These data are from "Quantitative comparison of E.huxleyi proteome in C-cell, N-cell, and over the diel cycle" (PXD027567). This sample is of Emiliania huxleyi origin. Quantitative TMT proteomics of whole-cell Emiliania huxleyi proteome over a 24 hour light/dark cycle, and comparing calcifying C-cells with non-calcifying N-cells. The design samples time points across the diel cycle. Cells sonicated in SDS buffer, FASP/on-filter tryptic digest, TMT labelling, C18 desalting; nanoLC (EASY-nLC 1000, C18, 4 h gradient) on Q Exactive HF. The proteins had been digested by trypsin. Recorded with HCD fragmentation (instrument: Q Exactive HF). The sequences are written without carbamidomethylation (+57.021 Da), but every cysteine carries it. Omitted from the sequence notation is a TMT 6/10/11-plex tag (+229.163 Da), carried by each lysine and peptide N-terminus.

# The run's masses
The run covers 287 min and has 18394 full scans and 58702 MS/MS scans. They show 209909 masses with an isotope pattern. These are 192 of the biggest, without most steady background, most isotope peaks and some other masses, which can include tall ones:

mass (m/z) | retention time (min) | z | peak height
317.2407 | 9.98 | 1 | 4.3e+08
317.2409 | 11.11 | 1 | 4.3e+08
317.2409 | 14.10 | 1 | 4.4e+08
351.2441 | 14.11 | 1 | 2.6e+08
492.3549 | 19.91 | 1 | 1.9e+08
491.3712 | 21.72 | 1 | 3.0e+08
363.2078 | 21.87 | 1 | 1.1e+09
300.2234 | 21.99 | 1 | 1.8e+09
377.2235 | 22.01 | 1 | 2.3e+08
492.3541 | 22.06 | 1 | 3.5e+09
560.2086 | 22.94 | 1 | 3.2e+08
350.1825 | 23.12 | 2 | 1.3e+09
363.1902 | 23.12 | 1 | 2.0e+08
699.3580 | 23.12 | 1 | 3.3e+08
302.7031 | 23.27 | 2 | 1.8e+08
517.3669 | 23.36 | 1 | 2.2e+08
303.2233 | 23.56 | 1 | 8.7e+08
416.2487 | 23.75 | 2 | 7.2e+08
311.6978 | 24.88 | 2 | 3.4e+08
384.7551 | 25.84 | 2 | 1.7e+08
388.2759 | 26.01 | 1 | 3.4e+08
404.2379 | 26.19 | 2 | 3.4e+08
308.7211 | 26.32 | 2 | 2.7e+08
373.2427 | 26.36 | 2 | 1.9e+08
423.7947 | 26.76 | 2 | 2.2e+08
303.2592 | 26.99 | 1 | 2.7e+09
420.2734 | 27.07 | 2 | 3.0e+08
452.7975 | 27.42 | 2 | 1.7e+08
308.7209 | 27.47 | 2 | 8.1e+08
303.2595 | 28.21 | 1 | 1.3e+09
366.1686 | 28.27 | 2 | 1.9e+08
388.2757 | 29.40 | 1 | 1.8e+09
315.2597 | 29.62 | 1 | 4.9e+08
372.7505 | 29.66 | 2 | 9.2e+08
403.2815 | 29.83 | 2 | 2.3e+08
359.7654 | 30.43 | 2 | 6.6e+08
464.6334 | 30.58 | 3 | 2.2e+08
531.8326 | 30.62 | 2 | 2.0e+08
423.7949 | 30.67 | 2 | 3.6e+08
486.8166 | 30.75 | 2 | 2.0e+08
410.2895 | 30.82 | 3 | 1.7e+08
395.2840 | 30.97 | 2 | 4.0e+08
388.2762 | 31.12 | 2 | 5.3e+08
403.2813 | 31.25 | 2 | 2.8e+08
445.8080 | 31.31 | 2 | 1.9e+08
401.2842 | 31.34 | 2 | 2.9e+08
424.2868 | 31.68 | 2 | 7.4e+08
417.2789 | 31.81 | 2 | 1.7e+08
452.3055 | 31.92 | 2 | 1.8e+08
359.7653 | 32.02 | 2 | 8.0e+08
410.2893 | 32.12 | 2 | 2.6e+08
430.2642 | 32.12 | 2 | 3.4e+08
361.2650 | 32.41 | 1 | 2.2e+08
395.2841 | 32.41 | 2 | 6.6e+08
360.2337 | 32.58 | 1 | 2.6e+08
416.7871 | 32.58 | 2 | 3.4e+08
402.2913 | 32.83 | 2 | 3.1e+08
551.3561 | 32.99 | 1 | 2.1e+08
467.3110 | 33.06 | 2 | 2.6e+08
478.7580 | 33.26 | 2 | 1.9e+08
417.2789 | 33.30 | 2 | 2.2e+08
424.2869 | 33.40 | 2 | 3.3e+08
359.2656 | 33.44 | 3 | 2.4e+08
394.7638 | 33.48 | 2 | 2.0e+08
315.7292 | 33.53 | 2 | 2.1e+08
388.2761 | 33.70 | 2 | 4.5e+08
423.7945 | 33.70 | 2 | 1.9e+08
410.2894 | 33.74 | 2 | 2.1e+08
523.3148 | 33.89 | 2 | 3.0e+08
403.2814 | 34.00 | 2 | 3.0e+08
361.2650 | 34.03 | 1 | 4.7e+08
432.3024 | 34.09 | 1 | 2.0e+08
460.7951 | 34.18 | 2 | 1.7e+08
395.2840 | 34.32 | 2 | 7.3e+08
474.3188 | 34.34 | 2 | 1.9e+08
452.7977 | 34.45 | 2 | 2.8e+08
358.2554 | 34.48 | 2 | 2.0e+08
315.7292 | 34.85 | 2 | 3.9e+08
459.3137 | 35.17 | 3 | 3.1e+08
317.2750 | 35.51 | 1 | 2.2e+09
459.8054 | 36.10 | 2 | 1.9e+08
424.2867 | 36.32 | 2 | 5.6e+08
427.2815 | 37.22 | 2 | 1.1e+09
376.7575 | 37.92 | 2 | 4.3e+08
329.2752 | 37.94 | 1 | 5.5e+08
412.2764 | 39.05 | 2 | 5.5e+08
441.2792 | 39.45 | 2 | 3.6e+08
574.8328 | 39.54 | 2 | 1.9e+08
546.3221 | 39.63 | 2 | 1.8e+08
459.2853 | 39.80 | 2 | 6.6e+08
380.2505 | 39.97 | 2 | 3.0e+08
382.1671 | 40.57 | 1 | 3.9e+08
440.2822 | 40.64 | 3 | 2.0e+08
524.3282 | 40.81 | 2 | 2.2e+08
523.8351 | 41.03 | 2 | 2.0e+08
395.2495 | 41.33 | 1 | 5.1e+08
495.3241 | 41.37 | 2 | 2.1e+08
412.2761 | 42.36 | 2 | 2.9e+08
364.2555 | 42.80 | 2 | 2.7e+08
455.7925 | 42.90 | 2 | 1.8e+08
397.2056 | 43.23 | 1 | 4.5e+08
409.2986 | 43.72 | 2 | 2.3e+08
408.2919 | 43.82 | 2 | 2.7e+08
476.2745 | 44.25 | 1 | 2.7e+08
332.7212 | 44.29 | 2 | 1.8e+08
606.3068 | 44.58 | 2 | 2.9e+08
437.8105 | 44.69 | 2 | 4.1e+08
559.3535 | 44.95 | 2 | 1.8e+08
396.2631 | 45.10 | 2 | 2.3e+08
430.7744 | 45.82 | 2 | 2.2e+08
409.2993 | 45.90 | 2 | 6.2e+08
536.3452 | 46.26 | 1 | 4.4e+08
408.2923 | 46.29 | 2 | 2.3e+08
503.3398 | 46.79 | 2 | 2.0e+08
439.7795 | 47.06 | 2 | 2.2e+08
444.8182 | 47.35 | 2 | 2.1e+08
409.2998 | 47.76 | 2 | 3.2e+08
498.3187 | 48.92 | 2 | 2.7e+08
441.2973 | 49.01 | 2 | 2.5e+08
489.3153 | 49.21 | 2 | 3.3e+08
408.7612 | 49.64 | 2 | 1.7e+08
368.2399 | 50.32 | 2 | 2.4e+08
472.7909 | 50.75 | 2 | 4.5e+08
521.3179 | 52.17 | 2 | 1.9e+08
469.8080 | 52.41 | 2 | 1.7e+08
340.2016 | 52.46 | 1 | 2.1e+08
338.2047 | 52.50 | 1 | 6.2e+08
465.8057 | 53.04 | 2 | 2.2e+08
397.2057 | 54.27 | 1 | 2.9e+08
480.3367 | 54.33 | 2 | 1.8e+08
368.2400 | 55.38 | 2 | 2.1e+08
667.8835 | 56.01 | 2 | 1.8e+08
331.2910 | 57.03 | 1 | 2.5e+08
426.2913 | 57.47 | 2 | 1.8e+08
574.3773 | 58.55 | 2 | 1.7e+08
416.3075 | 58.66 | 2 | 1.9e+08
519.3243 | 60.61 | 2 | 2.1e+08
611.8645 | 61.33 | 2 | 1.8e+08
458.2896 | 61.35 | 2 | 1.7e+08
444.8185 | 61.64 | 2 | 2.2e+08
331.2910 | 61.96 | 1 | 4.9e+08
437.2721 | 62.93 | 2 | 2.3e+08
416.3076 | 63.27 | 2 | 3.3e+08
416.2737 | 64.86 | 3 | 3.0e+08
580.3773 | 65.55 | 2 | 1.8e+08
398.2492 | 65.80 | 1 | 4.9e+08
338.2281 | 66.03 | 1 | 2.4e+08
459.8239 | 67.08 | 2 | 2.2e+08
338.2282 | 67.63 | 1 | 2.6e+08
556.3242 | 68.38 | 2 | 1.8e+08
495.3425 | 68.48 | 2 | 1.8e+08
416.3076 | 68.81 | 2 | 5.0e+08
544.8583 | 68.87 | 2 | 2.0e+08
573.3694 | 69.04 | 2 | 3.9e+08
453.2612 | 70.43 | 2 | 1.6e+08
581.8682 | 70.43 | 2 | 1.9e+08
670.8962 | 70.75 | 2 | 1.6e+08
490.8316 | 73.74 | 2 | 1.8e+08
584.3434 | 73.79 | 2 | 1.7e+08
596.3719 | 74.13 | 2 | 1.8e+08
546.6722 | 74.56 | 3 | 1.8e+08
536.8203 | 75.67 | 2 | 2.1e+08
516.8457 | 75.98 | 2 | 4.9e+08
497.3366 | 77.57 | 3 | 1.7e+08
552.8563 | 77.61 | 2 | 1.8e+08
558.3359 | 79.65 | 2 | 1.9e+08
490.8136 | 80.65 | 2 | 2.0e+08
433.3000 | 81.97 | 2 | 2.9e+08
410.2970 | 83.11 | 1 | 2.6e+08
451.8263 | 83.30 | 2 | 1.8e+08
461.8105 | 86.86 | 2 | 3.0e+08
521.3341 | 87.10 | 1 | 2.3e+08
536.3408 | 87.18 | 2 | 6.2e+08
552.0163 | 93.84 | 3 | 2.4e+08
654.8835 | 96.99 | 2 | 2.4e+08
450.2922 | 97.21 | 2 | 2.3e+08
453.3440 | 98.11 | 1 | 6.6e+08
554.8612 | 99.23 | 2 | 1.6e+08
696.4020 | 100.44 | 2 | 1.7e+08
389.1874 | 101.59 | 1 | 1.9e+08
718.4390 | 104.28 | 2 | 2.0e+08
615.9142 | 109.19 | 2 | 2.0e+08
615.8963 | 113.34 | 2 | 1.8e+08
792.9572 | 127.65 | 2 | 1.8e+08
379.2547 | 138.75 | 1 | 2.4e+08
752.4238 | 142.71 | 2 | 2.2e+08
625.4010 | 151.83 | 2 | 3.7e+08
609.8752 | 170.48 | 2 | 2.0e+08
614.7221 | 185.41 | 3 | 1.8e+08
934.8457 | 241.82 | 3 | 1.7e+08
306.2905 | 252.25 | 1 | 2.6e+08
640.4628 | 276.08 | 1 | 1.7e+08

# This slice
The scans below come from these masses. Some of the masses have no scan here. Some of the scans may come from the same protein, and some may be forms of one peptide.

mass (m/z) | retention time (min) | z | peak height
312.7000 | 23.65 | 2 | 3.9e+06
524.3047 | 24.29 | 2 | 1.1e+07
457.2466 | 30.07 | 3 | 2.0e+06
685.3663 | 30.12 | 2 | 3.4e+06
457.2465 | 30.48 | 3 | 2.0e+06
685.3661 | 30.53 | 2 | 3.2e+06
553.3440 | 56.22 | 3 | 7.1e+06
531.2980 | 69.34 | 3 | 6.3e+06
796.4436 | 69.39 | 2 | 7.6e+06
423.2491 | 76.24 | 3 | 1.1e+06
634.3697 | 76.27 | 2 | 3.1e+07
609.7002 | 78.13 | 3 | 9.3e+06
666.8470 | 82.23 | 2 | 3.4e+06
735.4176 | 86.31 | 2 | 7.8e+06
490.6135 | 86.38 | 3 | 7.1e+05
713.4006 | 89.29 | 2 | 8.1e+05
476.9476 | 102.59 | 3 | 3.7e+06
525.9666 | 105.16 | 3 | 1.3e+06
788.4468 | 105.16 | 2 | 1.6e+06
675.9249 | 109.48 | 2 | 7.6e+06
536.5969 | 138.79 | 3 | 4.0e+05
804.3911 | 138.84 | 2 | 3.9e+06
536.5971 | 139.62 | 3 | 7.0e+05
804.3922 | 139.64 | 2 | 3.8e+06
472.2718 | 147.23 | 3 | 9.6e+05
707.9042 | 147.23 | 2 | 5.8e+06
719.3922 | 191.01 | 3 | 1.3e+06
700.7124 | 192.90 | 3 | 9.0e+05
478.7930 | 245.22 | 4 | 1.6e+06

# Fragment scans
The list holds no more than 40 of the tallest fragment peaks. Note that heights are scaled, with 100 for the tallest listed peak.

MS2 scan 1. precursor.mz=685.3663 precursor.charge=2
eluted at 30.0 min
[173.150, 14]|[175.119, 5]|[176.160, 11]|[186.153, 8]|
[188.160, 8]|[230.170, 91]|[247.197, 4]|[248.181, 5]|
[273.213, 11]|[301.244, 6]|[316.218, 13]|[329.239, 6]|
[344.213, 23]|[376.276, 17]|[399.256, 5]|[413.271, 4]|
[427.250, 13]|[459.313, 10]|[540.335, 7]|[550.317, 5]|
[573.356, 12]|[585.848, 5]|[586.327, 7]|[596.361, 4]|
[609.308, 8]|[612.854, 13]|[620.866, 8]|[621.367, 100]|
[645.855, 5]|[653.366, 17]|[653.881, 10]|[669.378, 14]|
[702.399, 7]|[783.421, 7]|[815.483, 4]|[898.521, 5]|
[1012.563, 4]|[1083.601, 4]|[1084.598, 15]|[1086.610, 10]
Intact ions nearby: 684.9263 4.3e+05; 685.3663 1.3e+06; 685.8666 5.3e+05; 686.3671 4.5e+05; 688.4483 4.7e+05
Interpretation: NM[Oxidation]LENM[Oxidation]K
Confidence in the match: probable, 90%
Runners-up: n/a
Source protein: Photosystem II Psb27 protein (EMIHUDRAFT_451669, R1BZI2)
Peak identities:
* 376.276 = y1
* 344.213 = b1
* 459.313 = y2-CH4SO
* 573.356 = y3-CH4SO
* 702.399 = y4-CH4SO
* 815.483 = y5-CH4SO
* 427.250 = b2-CH4SO
* 540.335 = b3-CH4SO
* 586.327 = b3-H2O
* 669.378 = b4-CH4SO
* 783.421 = b5-CH4SO
* 316.218 = a1
* 653.366 = precursor-CH4SO(2+)
* 230.170 = whole tag

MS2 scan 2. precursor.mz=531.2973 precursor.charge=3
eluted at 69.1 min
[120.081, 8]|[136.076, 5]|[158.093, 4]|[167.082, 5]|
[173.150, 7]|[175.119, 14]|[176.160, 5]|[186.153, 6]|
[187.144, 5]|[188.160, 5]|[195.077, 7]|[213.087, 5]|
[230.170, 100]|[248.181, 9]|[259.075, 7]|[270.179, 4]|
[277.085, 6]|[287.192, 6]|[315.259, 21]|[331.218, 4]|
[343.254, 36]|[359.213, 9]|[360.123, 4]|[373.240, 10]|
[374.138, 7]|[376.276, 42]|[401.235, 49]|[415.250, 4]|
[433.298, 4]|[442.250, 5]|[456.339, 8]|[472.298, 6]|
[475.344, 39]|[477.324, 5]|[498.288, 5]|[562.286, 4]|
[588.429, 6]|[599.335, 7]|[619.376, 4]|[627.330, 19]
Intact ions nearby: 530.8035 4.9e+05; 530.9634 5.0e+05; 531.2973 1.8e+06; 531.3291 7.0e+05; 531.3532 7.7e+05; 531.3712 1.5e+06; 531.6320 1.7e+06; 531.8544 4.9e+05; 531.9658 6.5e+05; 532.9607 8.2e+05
Interpretation: GNPEM[Oxidation]ETIVK
Confidence in the match: secure, 99%
Runners-up: n/a
Source protein: Photosystem II Psb27 protein (EMIHUDRAFT_451669, R1BZI2)
Peak identities:
* 376.276 = y1
* 475.344 = y2
* 588.429 = y3
* 287.192 = b1
* 401.235 = b2
* 498.288 = b3
* 627.330 = b4
* 373.240 = a2
* 599.335 = a4
* 374.138 = internal PEM[Oxidation]
* 230.170 = whole tag

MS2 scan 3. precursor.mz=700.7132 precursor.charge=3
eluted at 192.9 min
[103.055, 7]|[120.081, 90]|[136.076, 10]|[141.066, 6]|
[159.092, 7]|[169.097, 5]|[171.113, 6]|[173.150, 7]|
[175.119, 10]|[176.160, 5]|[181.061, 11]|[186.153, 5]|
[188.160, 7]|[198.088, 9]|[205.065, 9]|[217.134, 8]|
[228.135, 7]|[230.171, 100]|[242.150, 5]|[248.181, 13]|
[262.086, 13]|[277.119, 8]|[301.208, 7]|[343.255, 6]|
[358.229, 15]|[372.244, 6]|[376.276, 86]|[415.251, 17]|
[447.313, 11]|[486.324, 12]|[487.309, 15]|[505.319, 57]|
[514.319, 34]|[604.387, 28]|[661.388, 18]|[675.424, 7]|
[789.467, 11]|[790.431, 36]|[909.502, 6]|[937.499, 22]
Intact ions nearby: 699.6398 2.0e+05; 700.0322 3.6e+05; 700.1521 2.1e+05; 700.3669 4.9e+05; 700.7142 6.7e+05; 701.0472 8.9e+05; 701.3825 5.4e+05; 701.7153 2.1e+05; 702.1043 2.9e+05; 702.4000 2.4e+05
Interpretation: QGVFEFLNM[Oxidation]GGAVEK
Confidence in the match: secure, 99%
Runners-up: n/a
Source protein: Uncharacterized protein (EMIHUDRAFT_101295, R1CFL2)
Peak identities:
* 376.276 = y1
* 505.319 = y2
* 604.387 = y3
* 675.424 = y4
* 789.467 = y6
* 358.229 = b1
* 415.251 = b2
* 514.319 = b3
* 661.388 = b4
* 790.431 = b5
* 937.499 = b6
* 487.309 = y2-H2O
* 486.324 = a3
* 909.502 = a6
* 171.113 = internal AV
* 205.065 = internal M[Oxidation]G
* 228.135 = internal LN
* 262.086 = internal NM[Oxidation]
* 277.119 = internal FE
* 120.081 = imm(F)
* 230.171 = whole tag

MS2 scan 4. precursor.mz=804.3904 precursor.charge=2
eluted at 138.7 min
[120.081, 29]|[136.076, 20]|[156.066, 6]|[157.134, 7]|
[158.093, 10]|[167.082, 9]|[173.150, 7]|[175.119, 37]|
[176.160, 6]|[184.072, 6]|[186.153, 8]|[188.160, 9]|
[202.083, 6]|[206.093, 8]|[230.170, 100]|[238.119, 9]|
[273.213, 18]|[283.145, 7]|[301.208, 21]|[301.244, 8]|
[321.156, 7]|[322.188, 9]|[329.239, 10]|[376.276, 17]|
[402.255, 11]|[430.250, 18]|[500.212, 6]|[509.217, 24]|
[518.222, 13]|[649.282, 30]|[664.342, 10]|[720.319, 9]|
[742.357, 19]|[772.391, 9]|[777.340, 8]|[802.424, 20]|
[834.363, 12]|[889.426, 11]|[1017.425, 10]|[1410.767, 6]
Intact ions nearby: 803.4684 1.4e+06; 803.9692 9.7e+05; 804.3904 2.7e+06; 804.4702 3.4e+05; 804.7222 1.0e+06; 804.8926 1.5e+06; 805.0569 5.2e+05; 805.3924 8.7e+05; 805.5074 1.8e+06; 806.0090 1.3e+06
Interpretation: AEM[Oxidation]NDFVAFYR
Confidence in the match: probable, 90%
Runners-up: n/a
Source protein: Photosystem II Psb27 protein (EMIHUDRAFT_451669, R1BZI2)
Peak identities:
* 175.119 = y1
* 802.424 = y6
* 301.208 = b1
* 430.250 = b2
* 158.093 = y1-NH3
* 321.156 = y2-NH3
* 742.357 = b5-CH4SO
* 889.426 = b6-CH4SO
* 273.213 = a1
* 402.255 = a2
* 772.391 = precursor-CH4SO(2+)
* 120.081 = imm(F)
* 136.076 = imm(Y)
* 230.170 = whole tag

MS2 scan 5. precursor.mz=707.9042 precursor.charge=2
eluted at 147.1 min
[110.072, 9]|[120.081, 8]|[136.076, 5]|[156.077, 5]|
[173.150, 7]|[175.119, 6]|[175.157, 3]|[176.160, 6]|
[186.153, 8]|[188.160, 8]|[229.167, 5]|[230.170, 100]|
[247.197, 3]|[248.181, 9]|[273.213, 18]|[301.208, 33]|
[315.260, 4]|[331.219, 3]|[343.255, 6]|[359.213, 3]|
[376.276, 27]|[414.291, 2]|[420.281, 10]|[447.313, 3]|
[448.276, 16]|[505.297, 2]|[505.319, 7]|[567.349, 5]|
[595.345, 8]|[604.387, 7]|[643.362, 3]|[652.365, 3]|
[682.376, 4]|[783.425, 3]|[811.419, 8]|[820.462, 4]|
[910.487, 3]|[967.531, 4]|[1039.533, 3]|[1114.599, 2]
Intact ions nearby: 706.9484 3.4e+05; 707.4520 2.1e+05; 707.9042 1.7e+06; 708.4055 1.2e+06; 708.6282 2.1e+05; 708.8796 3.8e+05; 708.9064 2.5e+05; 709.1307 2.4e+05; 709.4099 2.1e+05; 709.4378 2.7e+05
Interpretation: AFFSEVEK
Confidence in the match: secure, 99%
Runners-up: n/a
Source protein: Uncharacterized protein (EMIHUDRAFT_101295, R1CFL2)
Peak identities:
* 376.276 = y1
* 505.319 = y2
* 604.387 = y3
* 820.462 = y5
* 967.531 = y6
* 1114.599 = y7
* 301.208 = b1
* 448.276 = b2
* 595.345 = b3
* 682.376 = b4
* 811.419 = b5
* 910.487 = b6
* 1039.533 = b7
* 273.213 = a1
* 420.281 = a2
* 567.349 = a3
* 783.425 = a5
* 120.081 = imm(F)
* 230.170 = whole tag

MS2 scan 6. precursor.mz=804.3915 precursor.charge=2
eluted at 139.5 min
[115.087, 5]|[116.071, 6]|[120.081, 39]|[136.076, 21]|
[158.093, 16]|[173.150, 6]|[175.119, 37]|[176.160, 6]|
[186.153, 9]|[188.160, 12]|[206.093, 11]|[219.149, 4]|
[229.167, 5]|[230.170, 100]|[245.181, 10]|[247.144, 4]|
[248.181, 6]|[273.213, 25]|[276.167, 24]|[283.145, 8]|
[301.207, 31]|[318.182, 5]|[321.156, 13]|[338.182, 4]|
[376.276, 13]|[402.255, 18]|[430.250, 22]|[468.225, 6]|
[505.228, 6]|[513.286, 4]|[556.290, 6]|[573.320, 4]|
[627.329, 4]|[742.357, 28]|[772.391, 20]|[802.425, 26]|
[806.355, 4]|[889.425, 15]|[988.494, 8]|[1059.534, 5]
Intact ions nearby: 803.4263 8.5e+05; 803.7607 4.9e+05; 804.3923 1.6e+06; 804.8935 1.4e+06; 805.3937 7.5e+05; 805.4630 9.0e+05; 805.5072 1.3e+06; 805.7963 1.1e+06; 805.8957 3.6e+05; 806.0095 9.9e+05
The same precursor as scan 4. Shared peaks include scan 4's b1, b2, y1 and y6.
Interpretation: AEM[Oxidation]NDFVAFYR
Confidence in the match: secure, 99%
Runners-up: n/a
Source protein: Photosystem II Psb27 protein (EMIHUDRAFT_451669, R1BZI2)
Peak identities:
* 175.119 = y1
* 338.182 = y2
* 556.290 = y4
* 802.425 = y6
* 301.207 = b1
* 430.250 = b2
* 806.355 = b5
* 158.093 = y1-NH3
* 321.156 = y2-NH3
* 468.225 = y3-NH3
* 513.286 = b3-CH4SO
* 627.329 = b4-CH4SO
* 742.357 = b5-CH4SO
* 889.425 = b6-CH4SO
* 988.494 = b7-CH4SO
* 1059.534 = b8-CH4SO
* 273.213 = a1
* 402.255 = a2
* 772.391 = precursor-CH4SO(2+)
* 219.149 = internal FV-CO
* 247.144 = internal FV
* 318.182 = internal FVA
* 120.081 = imm(F)
* 136.076 = imm(Y)
* 230.170 = whole tag

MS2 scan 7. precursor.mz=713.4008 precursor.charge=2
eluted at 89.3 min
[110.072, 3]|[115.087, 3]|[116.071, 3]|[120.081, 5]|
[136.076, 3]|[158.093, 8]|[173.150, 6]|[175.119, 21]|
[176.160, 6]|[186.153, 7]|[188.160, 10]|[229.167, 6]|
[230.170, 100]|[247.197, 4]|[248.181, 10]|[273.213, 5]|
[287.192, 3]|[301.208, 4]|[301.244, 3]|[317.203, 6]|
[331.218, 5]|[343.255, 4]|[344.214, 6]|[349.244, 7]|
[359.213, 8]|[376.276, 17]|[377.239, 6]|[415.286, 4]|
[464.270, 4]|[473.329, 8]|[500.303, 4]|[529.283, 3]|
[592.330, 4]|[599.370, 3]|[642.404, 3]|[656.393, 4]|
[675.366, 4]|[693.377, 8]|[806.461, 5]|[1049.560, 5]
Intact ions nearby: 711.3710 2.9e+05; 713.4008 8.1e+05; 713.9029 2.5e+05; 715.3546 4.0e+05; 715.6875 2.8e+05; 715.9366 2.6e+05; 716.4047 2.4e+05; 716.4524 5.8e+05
Interpretation: FSQTIVSTSAR
Confidence in the match: secure, 99%
Runners-up: n/a
Source protein: Uncharacterized protein (EMIHUDRAFT_101295, R1CFL2)
Peak identities:
* 175.119 = y1
* 1049.560 = y10
* 377.239 = b1
* 464.270 = b2
* 592.330 = b3
* 693.377 = b4
* 806.461 = b5
* 158.093 = y1-NH3
* 675.366 = b4-H2O
* 349.244 = a1
* 120.081 = imm(F)
* 230.170 = whole tag

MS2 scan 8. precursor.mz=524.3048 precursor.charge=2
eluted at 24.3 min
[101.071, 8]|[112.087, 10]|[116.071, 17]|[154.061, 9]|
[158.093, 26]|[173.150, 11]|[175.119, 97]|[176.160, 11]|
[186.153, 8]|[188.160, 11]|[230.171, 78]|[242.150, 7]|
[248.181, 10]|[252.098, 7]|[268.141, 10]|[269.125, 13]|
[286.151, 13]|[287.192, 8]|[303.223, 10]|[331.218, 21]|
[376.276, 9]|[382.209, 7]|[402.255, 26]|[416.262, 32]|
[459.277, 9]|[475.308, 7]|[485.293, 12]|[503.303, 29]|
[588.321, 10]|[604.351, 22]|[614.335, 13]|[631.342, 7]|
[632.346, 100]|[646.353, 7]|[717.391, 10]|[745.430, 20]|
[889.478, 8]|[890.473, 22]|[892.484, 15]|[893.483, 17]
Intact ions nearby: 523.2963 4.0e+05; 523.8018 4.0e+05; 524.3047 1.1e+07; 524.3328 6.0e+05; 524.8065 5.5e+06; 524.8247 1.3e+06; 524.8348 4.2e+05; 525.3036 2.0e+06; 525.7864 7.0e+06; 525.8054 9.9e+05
Interpretation: TATELQR
Confidence in the match: probable, 85%
Runners-up: n/a
Source protein: Photosystem II Psb27 protein (EMIHUDRAFT_451669, R1BZI2)
Peak identities:
* 175.119 = y1
* 416.262 = y3
* 646.353 = y5
* 717.391 = y6
* 331.218 = b1
* 402.255 = b2
* 503.303 = b3
* 632.346 = b4
* 745.430 = b5
* 158.093 = y1-NH3
* 286.151 = y2-NH3
* 485.293 = b3-H2O
* 614.335 = b4-H2O
* 303.223 = a1
* 475.308 = a3
* 604.351 = a4
* 242.150 = internal LQ
* 101.071 = imm(Q)
* 112.087 = imm(R-NH3)
* 230.171 = whole tag

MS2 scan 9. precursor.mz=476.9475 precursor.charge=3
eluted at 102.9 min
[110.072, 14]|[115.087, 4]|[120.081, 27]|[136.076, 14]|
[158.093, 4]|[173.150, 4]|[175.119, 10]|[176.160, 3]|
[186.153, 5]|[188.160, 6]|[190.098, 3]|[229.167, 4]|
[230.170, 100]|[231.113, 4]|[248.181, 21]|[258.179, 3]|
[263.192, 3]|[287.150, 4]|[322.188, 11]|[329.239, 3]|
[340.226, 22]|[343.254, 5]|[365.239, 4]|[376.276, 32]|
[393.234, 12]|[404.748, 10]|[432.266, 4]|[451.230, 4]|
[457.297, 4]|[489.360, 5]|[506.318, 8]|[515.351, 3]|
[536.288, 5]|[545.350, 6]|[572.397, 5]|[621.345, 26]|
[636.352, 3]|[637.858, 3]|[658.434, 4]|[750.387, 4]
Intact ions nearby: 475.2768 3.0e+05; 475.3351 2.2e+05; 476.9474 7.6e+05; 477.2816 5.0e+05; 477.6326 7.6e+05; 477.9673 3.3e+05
Interpretation: no reliable match

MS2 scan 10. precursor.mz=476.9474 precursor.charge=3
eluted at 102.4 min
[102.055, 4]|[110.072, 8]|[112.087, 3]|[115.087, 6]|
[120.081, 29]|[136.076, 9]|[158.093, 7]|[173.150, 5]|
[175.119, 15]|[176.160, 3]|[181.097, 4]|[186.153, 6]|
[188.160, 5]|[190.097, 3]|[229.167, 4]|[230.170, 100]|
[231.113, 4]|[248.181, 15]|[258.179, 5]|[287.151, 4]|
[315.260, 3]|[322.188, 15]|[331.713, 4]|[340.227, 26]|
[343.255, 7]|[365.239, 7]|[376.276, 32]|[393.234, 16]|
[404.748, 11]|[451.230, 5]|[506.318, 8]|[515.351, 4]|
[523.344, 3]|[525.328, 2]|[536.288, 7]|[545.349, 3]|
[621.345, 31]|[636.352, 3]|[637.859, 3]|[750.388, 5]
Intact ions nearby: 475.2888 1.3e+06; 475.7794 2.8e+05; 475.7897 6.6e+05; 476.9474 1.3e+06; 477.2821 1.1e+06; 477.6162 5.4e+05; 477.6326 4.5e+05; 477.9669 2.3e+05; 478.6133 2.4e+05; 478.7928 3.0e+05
Interpretation: EVYERFK
Confidence in the match: uncertain, 50%
Runners-up: n/a
Source protein: Uncharacterized protein (EHUX00137_LOCUS17943, A0A6V2R6X4), if the peptide is right
Peak identities:
* 376.276 = y1
* 523.344 = y2
* 340.227 = y3(2+)
* 404.748 = y4(2+)
* 621.345 = b3
* 750.388 = b4
* 506.318 = y2-NH3
* 331.713 = y3-NH3(2+)
* 102.055 = imm(E)
* 112.087 = imm(R-NH3)
* 120.081 = imm(F)
* 136.076 = imm(Y)
* 230.170 = whole tag

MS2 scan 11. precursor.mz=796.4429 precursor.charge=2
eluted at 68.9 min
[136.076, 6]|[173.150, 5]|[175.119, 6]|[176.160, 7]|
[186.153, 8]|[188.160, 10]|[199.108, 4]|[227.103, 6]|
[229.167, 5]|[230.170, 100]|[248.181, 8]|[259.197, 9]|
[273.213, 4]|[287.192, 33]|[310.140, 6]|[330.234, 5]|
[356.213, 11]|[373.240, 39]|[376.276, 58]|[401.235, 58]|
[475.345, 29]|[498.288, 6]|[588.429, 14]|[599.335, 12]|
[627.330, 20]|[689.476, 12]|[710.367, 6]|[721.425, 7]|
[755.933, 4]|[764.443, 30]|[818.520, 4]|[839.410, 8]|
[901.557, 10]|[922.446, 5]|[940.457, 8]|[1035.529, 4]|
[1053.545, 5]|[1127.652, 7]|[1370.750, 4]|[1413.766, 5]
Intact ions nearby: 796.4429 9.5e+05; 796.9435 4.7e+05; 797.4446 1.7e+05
The same neutral mass as scan 2, in a different charge state and at about the same time. Recurring here: scan 2's b1, b2, b3, b4, y1, y2 and y3.
Interpretation: GNPEM[Oxidation]ETIVK
Confidence in the match: secure, 99%
Runners-up: n/a
Source protein: Photosystem II Psb27 protein (EMIHUDRAFT_451669, R1BZI2)
Peak identities:
* 376.276 = y1
* 475.345 = y2
* 588.429 = y3
* 689.476 = y4
* 818.520 = y5
* 287.192 = b1
* 401.235 = b2
* 498.288 = b3
* 627.330 = b4
* 901.557 = y6-CH4SO
* 1127.652 = y8-CH4SO
* 710.367 = b5-CH4SO
* 839.410 = b6-CH4SO
* 940.457 = b7-CH4SO
* 1053.545 = b8-CH4SO
* 259.197 = a1
* 373.240 = a2
* 599.335 = a4
* 764.443 = precursor-CH4SO(2+)
* 199.108 = internal PE-CO
* 227.103 = internal PE
* 230.170 = whole tag

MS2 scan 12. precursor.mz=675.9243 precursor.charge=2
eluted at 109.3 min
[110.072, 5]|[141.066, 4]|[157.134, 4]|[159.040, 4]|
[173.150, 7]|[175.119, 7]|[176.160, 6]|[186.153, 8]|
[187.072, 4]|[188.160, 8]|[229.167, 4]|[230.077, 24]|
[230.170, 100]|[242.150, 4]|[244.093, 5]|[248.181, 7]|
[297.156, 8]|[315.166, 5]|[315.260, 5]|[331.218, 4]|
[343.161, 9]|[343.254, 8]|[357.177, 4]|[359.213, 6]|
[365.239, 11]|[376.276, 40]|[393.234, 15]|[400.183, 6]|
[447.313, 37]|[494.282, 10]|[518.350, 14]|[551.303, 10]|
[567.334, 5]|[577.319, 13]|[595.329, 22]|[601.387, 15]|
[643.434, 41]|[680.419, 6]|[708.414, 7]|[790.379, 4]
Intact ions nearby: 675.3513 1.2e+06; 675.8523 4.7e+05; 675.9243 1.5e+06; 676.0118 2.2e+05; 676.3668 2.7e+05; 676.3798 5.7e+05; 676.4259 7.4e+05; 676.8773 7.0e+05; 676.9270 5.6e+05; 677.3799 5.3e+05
Interpretation: YTTIPVAK
Confidence in the match: secure, 99%
Runners-up: n/a
Source protein: Uncharacterized protein (EMIHUDRAFT_101295, R1CFL2)
Peak identities:
* 376.276 = y1
* 447.313 = y2
* 643.434 = y4
* 393.234 = b1
* 494.282 = b2
* 595.329 = b3
* 708.414 = b4
* 577.319 = b3-H2O
* 365.239 = a1
* 567.334 = a3
* 680.419 = a4
* 230.170 = whole tag

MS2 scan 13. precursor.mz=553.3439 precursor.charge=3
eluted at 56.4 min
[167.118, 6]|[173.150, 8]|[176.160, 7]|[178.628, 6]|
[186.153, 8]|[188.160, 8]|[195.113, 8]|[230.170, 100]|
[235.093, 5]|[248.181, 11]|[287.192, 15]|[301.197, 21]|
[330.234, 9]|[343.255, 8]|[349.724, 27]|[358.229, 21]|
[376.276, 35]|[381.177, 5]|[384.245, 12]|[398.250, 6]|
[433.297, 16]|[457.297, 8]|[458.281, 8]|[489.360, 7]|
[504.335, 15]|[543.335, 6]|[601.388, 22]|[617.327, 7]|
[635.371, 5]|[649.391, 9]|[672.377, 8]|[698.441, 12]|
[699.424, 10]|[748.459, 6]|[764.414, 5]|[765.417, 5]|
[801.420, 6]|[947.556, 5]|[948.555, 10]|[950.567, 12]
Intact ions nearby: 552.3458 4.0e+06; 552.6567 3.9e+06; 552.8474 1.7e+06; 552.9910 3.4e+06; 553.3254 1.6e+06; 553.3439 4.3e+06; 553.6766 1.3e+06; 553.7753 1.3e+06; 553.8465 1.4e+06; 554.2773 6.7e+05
Interpretation: LDSGKPPEK
Confidence in the match: uncertain, 60%
Runners-up: n/a
Source protein: Uncharacterized protein (EMIHUDRAFT_101295, R1CFL2), if the peptide is right
Peak identities:
* 376.276 = y1
* 699.424 = y4
* 343.255 = b1
* 458.281 = b2
* 649.391 = y8-H2O(2+)
* 230.170 = whole tag
Probable second peptide in the scan: GPPPGEPPPPAGK/3 at m/z 552.66, with b2 384.245, y2 433.297, y3 504.335, y4 601.388, b5 635.371, y5 698.441, b6 764.414

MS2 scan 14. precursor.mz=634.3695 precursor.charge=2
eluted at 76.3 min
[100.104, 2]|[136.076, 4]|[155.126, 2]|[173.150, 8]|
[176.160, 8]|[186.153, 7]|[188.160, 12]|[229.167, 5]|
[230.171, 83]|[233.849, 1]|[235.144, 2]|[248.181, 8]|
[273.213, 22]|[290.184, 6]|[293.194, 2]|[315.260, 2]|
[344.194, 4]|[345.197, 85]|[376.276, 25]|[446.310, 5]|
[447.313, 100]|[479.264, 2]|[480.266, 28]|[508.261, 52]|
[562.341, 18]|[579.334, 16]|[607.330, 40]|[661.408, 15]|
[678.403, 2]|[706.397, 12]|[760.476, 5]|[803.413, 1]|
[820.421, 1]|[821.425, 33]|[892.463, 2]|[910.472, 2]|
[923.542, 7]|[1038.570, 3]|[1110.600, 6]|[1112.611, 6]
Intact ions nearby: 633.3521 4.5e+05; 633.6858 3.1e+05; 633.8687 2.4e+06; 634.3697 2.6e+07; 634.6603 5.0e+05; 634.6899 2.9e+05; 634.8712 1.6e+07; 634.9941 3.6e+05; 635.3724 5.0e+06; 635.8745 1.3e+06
Interpretation: DYVVDAK
Confidence in the match: secure, 99%
Runners-up: n/a
Source protein: Photosystem II Psb27 protein (EMIHUDRAFT_451669, R1BZI2)
Peak identities:
* 376.276 = y1
* 447.313 = y2
* 562.341 = y3
* 661.408 = y4
* 760.476 = y5
* 923.542 = y6
* 345.197 = b1
* 508.261 = b2
* 607.330 = b3
* 706.397 = b4
* 821.425 = b5
* 892.463 = b6
* 803.413 = b5-H2O
* 480.266 = a2
* 579.334 = a3
* 678.403 = a4
* 136.076 = imm(Y)
* 230.171 = whole tag

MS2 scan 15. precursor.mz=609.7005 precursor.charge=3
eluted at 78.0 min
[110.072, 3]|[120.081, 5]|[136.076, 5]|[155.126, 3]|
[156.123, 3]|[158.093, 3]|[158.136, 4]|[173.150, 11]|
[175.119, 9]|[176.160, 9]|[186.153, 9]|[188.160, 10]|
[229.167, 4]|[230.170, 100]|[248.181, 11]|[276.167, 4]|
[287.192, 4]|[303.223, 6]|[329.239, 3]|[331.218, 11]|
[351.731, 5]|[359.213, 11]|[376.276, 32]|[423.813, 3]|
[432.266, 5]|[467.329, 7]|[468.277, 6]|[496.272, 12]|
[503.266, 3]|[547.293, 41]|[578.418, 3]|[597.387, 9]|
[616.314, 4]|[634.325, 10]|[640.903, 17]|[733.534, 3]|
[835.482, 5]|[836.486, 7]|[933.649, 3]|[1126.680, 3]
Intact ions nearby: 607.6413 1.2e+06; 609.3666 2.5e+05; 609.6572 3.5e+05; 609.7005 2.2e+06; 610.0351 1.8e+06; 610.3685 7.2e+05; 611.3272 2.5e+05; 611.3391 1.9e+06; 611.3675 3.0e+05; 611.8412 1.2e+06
Interpretation: TTDSPYSLKK
Confidence in the match: secure, 99%
Runners-up: n/a
Source protein: Photosystem II Psb27 protein (EMIHUDRAFT_451669, R1BZI2)
Peak identities:
* 376.276 = y1
* 733.534 = y2
* 423.813 = y3(2+)
* 933.649 = y4
* 467.329 = y4(2+)
* 597.387 = y6(2+)
* 640.903 = y7(2+)
* 331.218 = b1
* 432.266 = b2
* 547.293 = b3
* 634.325 = b4
* 616.314 = b4-H2O
* 303.223 = a1
* 136.076 = imm(Y)
* 230.170 = whole tag

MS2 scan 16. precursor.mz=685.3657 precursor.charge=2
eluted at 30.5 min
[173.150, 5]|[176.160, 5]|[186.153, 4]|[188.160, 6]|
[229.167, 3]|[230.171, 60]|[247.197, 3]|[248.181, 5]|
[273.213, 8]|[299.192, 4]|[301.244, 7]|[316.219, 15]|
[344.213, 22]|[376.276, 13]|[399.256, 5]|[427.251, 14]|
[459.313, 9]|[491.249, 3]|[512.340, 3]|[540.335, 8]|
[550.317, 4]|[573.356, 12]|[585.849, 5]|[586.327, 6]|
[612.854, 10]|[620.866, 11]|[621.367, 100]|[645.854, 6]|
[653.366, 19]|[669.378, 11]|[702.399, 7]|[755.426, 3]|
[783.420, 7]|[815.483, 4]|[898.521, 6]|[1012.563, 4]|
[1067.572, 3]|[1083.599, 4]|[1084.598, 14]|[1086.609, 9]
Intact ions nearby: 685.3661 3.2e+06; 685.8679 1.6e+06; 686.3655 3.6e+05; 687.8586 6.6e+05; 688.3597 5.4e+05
Interpretation: NM[Oxidation]LENM[Oxidation]K
Confidence in the match: probable, 90%
Runners-up: n/a
Source protein: Photosystem II Psb27 protein (EMIHUDRAFT_451669, R1BZI2)
Peak identities:
* 376.276 = y1
* 344.213 = b1
* 491.249 = b2
* 459.313 = y2-CH4SO
* 573.356 = y3-CH4SO
* 702.399 = y4-CH4SO
* 815.483 = y5-CH4SO
* 427.251 = b2-CH4SO
* 540.335 = b3-CH4SO
* 586.327 = b3-H2O
* 669.378 = b4-CH4SO
* 783.420 = b5-CH4SO
* 316.219 = a1
* 653.366 = precursor-CH4SO(2+)
* 230.171 = whole tag

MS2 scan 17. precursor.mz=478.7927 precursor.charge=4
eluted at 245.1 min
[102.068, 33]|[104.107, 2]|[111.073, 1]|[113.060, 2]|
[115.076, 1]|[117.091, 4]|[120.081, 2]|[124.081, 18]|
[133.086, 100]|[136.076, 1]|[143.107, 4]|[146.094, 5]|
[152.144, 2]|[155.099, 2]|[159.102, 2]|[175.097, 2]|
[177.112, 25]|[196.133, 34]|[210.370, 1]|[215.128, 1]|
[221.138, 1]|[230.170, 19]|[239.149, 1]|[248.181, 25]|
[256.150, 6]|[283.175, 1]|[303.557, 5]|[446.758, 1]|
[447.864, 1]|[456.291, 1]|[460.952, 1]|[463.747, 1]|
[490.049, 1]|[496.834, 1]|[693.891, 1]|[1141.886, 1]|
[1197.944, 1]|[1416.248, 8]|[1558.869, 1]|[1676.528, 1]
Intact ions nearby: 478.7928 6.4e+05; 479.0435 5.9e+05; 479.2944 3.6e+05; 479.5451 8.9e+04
Interpretation: not identified

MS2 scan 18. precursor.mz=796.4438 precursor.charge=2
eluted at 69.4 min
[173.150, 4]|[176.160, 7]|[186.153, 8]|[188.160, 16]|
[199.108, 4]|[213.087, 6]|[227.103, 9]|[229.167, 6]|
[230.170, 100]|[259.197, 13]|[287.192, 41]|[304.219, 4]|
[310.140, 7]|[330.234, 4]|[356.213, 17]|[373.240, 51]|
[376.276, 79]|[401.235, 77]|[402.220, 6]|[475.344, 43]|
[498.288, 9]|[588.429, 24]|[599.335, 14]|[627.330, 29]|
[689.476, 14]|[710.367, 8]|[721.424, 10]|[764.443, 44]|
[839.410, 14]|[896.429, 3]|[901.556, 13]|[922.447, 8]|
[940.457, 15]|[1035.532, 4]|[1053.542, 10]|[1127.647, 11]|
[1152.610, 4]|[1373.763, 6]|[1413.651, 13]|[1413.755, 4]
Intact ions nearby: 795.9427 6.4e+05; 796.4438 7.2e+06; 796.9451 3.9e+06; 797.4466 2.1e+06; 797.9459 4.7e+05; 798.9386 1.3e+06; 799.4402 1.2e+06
The same precursor as scan 11. Recurring here: that scan's b1, b2, b3, b4, y1, y2, y3 and y4.
Interpretation: GNPEM[Oxidation]ETIVK
Confidence in the match: secure, 99%
Runners-up: n/a
Source protein: Photosystem II Psb27 protein (EMIHUDRAFT_451669, R1BZI2)
Peak identities:
* 376.276 = y1
* 475.344 = y2
* 588.429 = y3
* 689.476 = y4
* 287.192 = b1
* 401.235 = b2
* 498.288 = b3
* 627.330 = b4
* 901.556 = y6-CH4SO
* 1127.647 = y8-CH4SO
* 710.367 = b5-CH4SO
* 839.410 = b6-CH4SO
* 940.457 = b7-CH4SO
* 1053.542 = b8-CH4SO
* 1152.610 = b9-CH4SO
* 259.197 = a1
* 373.240 = a2
* 599.335 = a4
* 764.443 = precursor-CH4SO(2+)
* 199.108 = internal PE-CO
* 227.103 = internal PE
* 230.170 = whole tag

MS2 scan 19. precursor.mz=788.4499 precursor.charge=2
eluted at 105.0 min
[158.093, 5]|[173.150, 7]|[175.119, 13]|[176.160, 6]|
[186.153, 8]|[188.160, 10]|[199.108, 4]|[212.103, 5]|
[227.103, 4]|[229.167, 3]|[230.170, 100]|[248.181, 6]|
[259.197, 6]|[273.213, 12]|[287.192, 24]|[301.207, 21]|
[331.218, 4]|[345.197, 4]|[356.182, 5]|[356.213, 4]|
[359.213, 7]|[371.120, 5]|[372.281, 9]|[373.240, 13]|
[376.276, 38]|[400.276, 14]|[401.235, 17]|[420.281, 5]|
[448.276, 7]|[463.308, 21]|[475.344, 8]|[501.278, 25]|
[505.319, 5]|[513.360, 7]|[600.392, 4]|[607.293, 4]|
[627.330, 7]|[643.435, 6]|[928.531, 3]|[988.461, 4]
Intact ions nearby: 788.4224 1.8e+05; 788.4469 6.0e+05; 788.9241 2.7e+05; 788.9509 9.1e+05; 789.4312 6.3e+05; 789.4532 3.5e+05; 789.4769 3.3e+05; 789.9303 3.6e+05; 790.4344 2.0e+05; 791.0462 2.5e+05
Relative to scan 2, the neutral mass is about 15.98 Da lighter. The peaks in common include scan 2's b1, b2, b4, y1 and y2.
Interpretation: GNPEMETIVK
Confidence in the match: secure, 99%
Runners-up: n/a
Source protein: Photosystem II Psb27 protein (EMIHUDRAFT_451669, R1BZI2)
Peak identities:
* 376.276 = y1
* 475.344 = y2
* 287.192 = b1
* 401.235 = b2
* 627.330 = b4
* 988.461 = b7
* 259.197 = a1
* 373.240 = a2
* 230.170 = whole tag

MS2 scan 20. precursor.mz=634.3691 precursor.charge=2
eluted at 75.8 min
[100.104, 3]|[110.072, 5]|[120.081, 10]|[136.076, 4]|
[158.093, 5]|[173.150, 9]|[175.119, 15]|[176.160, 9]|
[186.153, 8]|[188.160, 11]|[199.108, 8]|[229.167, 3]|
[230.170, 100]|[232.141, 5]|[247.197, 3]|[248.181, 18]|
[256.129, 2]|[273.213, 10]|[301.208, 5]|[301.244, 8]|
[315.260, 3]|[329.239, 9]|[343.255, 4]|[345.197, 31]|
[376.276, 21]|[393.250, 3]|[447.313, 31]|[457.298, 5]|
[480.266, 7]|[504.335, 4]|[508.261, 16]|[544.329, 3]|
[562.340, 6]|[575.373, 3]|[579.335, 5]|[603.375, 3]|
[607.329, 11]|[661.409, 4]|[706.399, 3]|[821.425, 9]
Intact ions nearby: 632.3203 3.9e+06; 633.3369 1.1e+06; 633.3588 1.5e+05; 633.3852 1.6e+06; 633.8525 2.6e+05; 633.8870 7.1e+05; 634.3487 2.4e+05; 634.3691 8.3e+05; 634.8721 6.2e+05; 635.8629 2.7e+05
The same precursor as scan 14. Recurring here: that scan's b2, b3, b4, b5, y1, y2, y3 and y4.
Interpretation: DYVVDAK
Confidence in the match: secure, 99%
Runners-up: n/a
Source protein: Photosystem II Psb27 protein (EMIHUDRAFT_451669, R1BZI2)
Peak identities:
* 376.276 = y1
* 447.313 = y2
* 562.340 = y3
* 661.409 = y4
* 345.197 = b1
* 508.261 = b2
* 607.329 = b3
* 706.399 = b4
* 821.425 = b5
* 544.329 = y3-H2O
* 480.266 = a2
* 579.335 = a3
* 136.076 = imm(Y)
* 230.170 = whole tag

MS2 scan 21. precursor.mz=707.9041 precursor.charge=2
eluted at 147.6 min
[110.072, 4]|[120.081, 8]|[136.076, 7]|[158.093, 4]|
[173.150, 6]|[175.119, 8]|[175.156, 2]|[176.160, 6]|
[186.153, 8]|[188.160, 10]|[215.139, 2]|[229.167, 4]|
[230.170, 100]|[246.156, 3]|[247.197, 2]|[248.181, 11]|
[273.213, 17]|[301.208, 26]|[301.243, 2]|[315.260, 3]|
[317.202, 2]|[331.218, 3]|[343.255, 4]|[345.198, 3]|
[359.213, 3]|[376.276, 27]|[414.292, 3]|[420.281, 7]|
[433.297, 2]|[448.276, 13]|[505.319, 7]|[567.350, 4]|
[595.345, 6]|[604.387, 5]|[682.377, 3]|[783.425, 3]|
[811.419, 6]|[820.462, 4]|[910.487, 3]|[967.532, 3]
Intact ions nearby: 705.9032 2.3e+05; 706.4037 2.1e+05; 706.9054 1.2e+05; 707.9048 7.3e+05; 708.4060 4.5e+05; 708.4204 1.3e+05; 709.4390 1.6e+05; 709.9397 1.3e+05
The same precursor as scan 5. Recurring here: scan 5's b4, b5, b6, y1, y2, y3, y5 and y6.
Interpretation: AFFSEVEK
Confidence in the match: secure, 99%
Runners-up: n/a
Source protein: Uncharacterized protein (EMIHUDRAFT_101295, R1CFL2)
Peak identities:
* 376.276 = y1
* 505.319 = y2
* 604.387 = y3
* 820.462 = y5
* 967.532 = y6
* 301.208 = b1
* 448.276 = b2
* 595.345 = b3
* 682.377 = b4
* 811.419 = b5
* 910.487 = b6
* 273.213 = a1
* 420.281 = a2
* 567.350 = a3
* 783.425 = a5
* 120.081 = imm(F)
* 230.170 = whole tag

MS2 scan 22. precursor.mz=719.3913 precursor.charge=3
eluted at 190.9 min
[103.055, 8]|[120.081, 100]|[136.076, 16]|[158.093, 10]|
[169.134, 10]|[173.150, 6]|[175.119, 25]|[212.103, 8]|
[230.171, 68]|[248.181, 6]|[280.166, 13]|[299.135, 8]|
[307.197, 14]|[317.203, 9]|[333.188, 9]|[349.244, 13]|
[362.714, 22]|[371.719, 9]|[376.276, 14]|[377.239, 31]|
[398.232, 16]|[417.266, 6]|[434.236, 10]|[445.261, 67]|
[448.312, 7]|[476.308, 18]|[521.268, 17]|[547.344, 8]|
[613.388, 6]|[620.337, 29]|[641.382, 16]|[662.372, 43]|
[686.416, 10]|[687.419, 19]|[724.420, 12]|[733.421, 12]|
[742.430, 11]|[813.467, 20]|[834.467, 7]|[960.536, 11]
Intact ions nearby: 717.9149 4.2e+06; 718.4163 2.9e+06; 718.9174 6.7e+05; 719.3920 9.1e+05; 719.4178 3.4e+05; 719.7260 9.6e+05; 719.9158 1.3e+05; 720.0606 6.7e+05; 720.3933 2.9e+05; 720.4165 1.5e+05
Interpretation: SQPVTAFFSQTIVSTSAR
Confidence in the match: secure, 99%
Runners-up: n/a
Source protein: Uncharacterized protein (EMIHUDRAFT_101295, R1CFL2)
Peak identities:
* 175.119 = y1
* 333.188 = y3
* 434.236 = y4
* 521.268 = y5
* 620.337 = y6
* 733.421 = y7
* 834.467 = y8
* 317.203 = b1
* 445.261 = b2
* 641.382 = b4
* 742.430 = b5
* 813.467 = b6
* 960.536 = b7
* 158.093 = y1-NH3
* 724.420 = b5-H2O
* 417.266 = a2
* 613.388 = a4
* 120.081 = imm(F)
* 230.171 = whole tag

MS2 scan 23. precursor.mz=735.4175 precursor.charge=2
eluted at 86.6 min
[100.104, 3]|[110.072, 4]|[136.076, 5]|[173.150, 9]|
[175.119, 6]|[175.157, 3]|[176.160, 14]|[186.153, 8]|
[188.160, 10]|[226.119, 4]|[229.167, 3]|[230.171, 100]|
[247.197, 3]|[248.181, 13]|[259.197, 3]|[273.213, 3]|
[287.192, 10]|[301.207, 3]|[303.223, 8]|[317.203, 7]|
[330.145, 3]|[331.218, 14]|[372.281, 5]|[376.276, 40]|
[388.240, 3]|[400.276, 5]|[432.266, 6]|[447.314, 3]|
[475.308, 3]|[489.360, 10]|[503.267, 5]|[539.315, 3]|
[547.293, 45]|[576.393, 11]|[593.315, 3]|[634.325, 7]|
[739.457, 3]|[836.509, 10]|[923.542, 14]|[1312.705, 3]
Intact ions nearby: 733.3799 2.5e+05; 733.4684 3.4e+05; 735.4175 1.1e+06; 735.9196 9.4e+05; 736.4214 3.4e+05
Compared with scan 15, this peptide measures about 357.26 Da lighter. Shared peaks include scan 15's b1, b2, b3, b4 and y1. Moved by the same mass: that scan's y4 to 576.393 (y3 here).
Interpretation: TTDSPYSLK
Confidence in the match: secure, 99%
Runners-up: n/a
Source protein: Photosystem II Psb27 protein (EMIHUDRAFT_451669, R1BZI2)
Peak identities:
* 376.276 = y1
* 489.360 = y2
* 576.393 = y3
* 739.457 = y4
* 836.509 = y5
* 923.542 = y6
* 331.218 = b1
* 432.266 = b2
* 547.293 = b3
* 634.325 = b4
* 303.223 = a1
* 136.076 = imm(Y)
* 230.171 = whole tag

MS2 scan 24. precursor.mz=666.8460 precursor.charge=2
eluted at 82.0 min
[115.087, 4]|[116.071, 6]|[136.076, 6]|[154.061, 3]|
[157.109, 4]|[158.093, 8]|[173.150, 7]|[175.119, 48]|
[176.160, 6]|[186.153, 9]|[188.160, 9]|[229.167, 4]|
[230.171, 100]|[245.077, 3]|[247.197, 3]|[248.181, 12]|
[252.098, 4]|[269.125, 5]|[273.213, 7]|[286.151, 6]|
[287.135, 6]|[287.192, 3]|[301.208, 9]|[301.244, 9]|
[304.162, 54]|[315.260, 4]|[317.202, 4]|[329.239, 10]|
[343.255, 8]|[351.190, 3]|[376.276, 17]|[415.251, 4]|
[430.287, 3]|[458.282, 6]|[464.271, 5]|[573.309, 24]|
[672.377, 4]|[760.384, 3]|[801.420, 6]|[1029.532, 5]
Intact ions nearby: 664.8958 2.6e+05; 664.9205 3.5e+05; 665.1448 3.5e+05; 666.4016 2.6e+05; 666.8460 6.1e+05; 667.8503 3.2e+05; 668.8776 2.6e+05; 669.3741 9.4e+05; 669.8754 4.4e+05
Interpretation: VEDVELDER
Confidence in the match: secure, 99%
Runners-up: n/a
Source protein: type I protein arginine methyltransferase (EHUX00137_LOCUS35453, A0A7S3TB95)
Peak identities:
* 175.119 = y1
* 304.162 = y2
* 760.384 = y6
* 329.239 = b1
* 458.282 = b2
* 573.309 = b3
* 672.377 = b4
* 801.420 = b5
* 1029.532 = b7
* 157.109 = y1-H2O
* 158.093 = y1-NH3
* 286.151 = y2-H2O
* 287.135 = y2-NH3
* 301.244 = a1
* 430.287 = a2
* 245.077 = internal ED
* 230.171 = whole tag

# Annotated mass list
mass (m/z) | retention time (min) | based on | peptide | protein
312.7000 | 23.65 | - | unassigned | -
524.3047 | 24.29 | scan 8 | TATELQR | Photosystem II Psb27 protein (R1BZI2)
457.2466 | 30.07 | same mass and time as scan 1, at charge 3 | NM[Oxidation]LENM[Oxidation]K | Photosystem II Psb27 protein (R1BZI2)
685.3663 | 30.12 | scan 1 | NM[Oxidation]LENM[Oxidation]K | Photosystem II Psb27 protein (R1BZI2)
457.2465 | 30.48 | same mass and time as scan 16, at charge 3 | NM[Oxidation]LENM[Oxidation]K | Photosystem II Psb27 protein (R1BZI2)
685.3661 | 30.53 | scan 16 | NM[Oxidation]LENM[Oxidation]K | Photosystem II Psb27 protein (R1BZI2)
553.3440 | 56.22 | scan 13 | LDSGKPPEK (uncertain) | Uncharacterized protein (R1CFL2), if the peptide is right
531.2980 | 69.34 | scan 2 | GNPEM[Oxidation]ETIVK | Photosystem II Psb27 protein (R1BZI2)
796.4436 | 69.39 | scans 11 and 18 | GNPEM[Oxidation]ETIVK | Photosystem II Psb27 protein (R1BZI2)
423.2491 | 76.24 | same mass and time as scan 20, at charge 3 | DYVVDAK | Photosystem II Psb27 protein (R1BZI2)
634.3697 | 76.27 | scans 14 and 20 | DYVVDAK | Photosystem II Psb27 protein (R1BZI2)
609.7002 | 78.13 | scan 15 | TTDSPYSLKK | Photosystem II Psb27 protein (R1BZI2)
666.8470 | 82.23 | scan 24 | VEDVELDER | type I protein arginine methyltransferase (A0A7S3TB95)
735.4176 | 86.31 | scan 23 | TTDSPYSLK | Photosystem II Psb27 protein (R1BZI2)
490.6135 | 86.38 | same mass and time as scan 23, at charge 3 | TTDSPYSLK | Photosystem II Psb27 protein (R1BZI2)
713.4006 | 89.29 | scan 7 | FSQTIVSTSAR | Uncharacterized protein (R1CFL2)
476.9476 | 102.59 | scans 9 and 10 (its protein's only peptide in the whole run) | EVYERFK (uncertain) | Uncharacterized protein (A0A6V2R6X4), if the peptide is right (rests on one peptide)
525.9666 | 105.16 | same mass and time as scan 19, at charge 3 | GNPEMETIVK | Photosystem II Psb27 protein (R1BZI2)
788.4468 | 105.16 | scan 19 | GNPEMETIVK | Photosystem II Psb27 protein (R1BZI2)
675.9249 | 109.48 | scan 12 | YTTIPVAK | Uncharacterized protein (R1CFL2)
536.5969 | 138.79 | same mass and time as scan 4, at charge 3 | AEM[Oxidation]NDFVAFYR | Photosystem II Psb27 protein (R1BZI2)
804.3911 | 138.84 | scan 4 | AEM[Oxidation]NDFVAFYR | Photosystem II Psb27 protein (R1BZI2)
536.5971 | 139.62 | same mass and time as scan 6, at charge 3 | AEM[Oxidation]NDFVAFYR | Photosystem II Psb27 protein (R1BZI2)
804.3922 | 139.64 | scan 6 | AEM[Oxidation]NDFVAFYR | Photosystem II Psb27 protein (R1BZI2)
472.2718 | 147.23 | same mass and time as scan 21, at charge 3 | AFFSEVEK | Uncharacterized protein (R1CFL2)
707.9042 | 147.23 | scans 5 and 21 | AFFSEVEK | Uncharacterized protein (R1CFL2)
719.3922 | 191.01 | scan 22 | SQPVTAFFSQTIVSTSAR | Uncharacterized protein (R1CFL2)
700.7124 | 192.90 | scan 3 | QGVFEFLNM[Oxidation]GGAVEK | Uncharacterized protein (R1CFL2)
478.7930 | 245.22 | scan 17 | unassigned | -

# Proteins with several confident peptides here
- Scans 1, 2, 4, 6, 8, 11, 14, 15, 16, 18, 19, 20 and 23: 7 peptides of Photosystem II Psb27 protein (EMIHUDRAFT_451669, R1BZI2). These scans cover residues 191-231 and 235-245 of its 302 residues.
- Scans 3, 5, 7, 12, 21 and 22: 5 peptides of Uncharacterized protein (EMIHUDRAFT_101295, R1CFL2). These scans cover residues 77-84, 93-107, 112-129 and 183-190 of its 249 residues. Scan 13 may belong here too.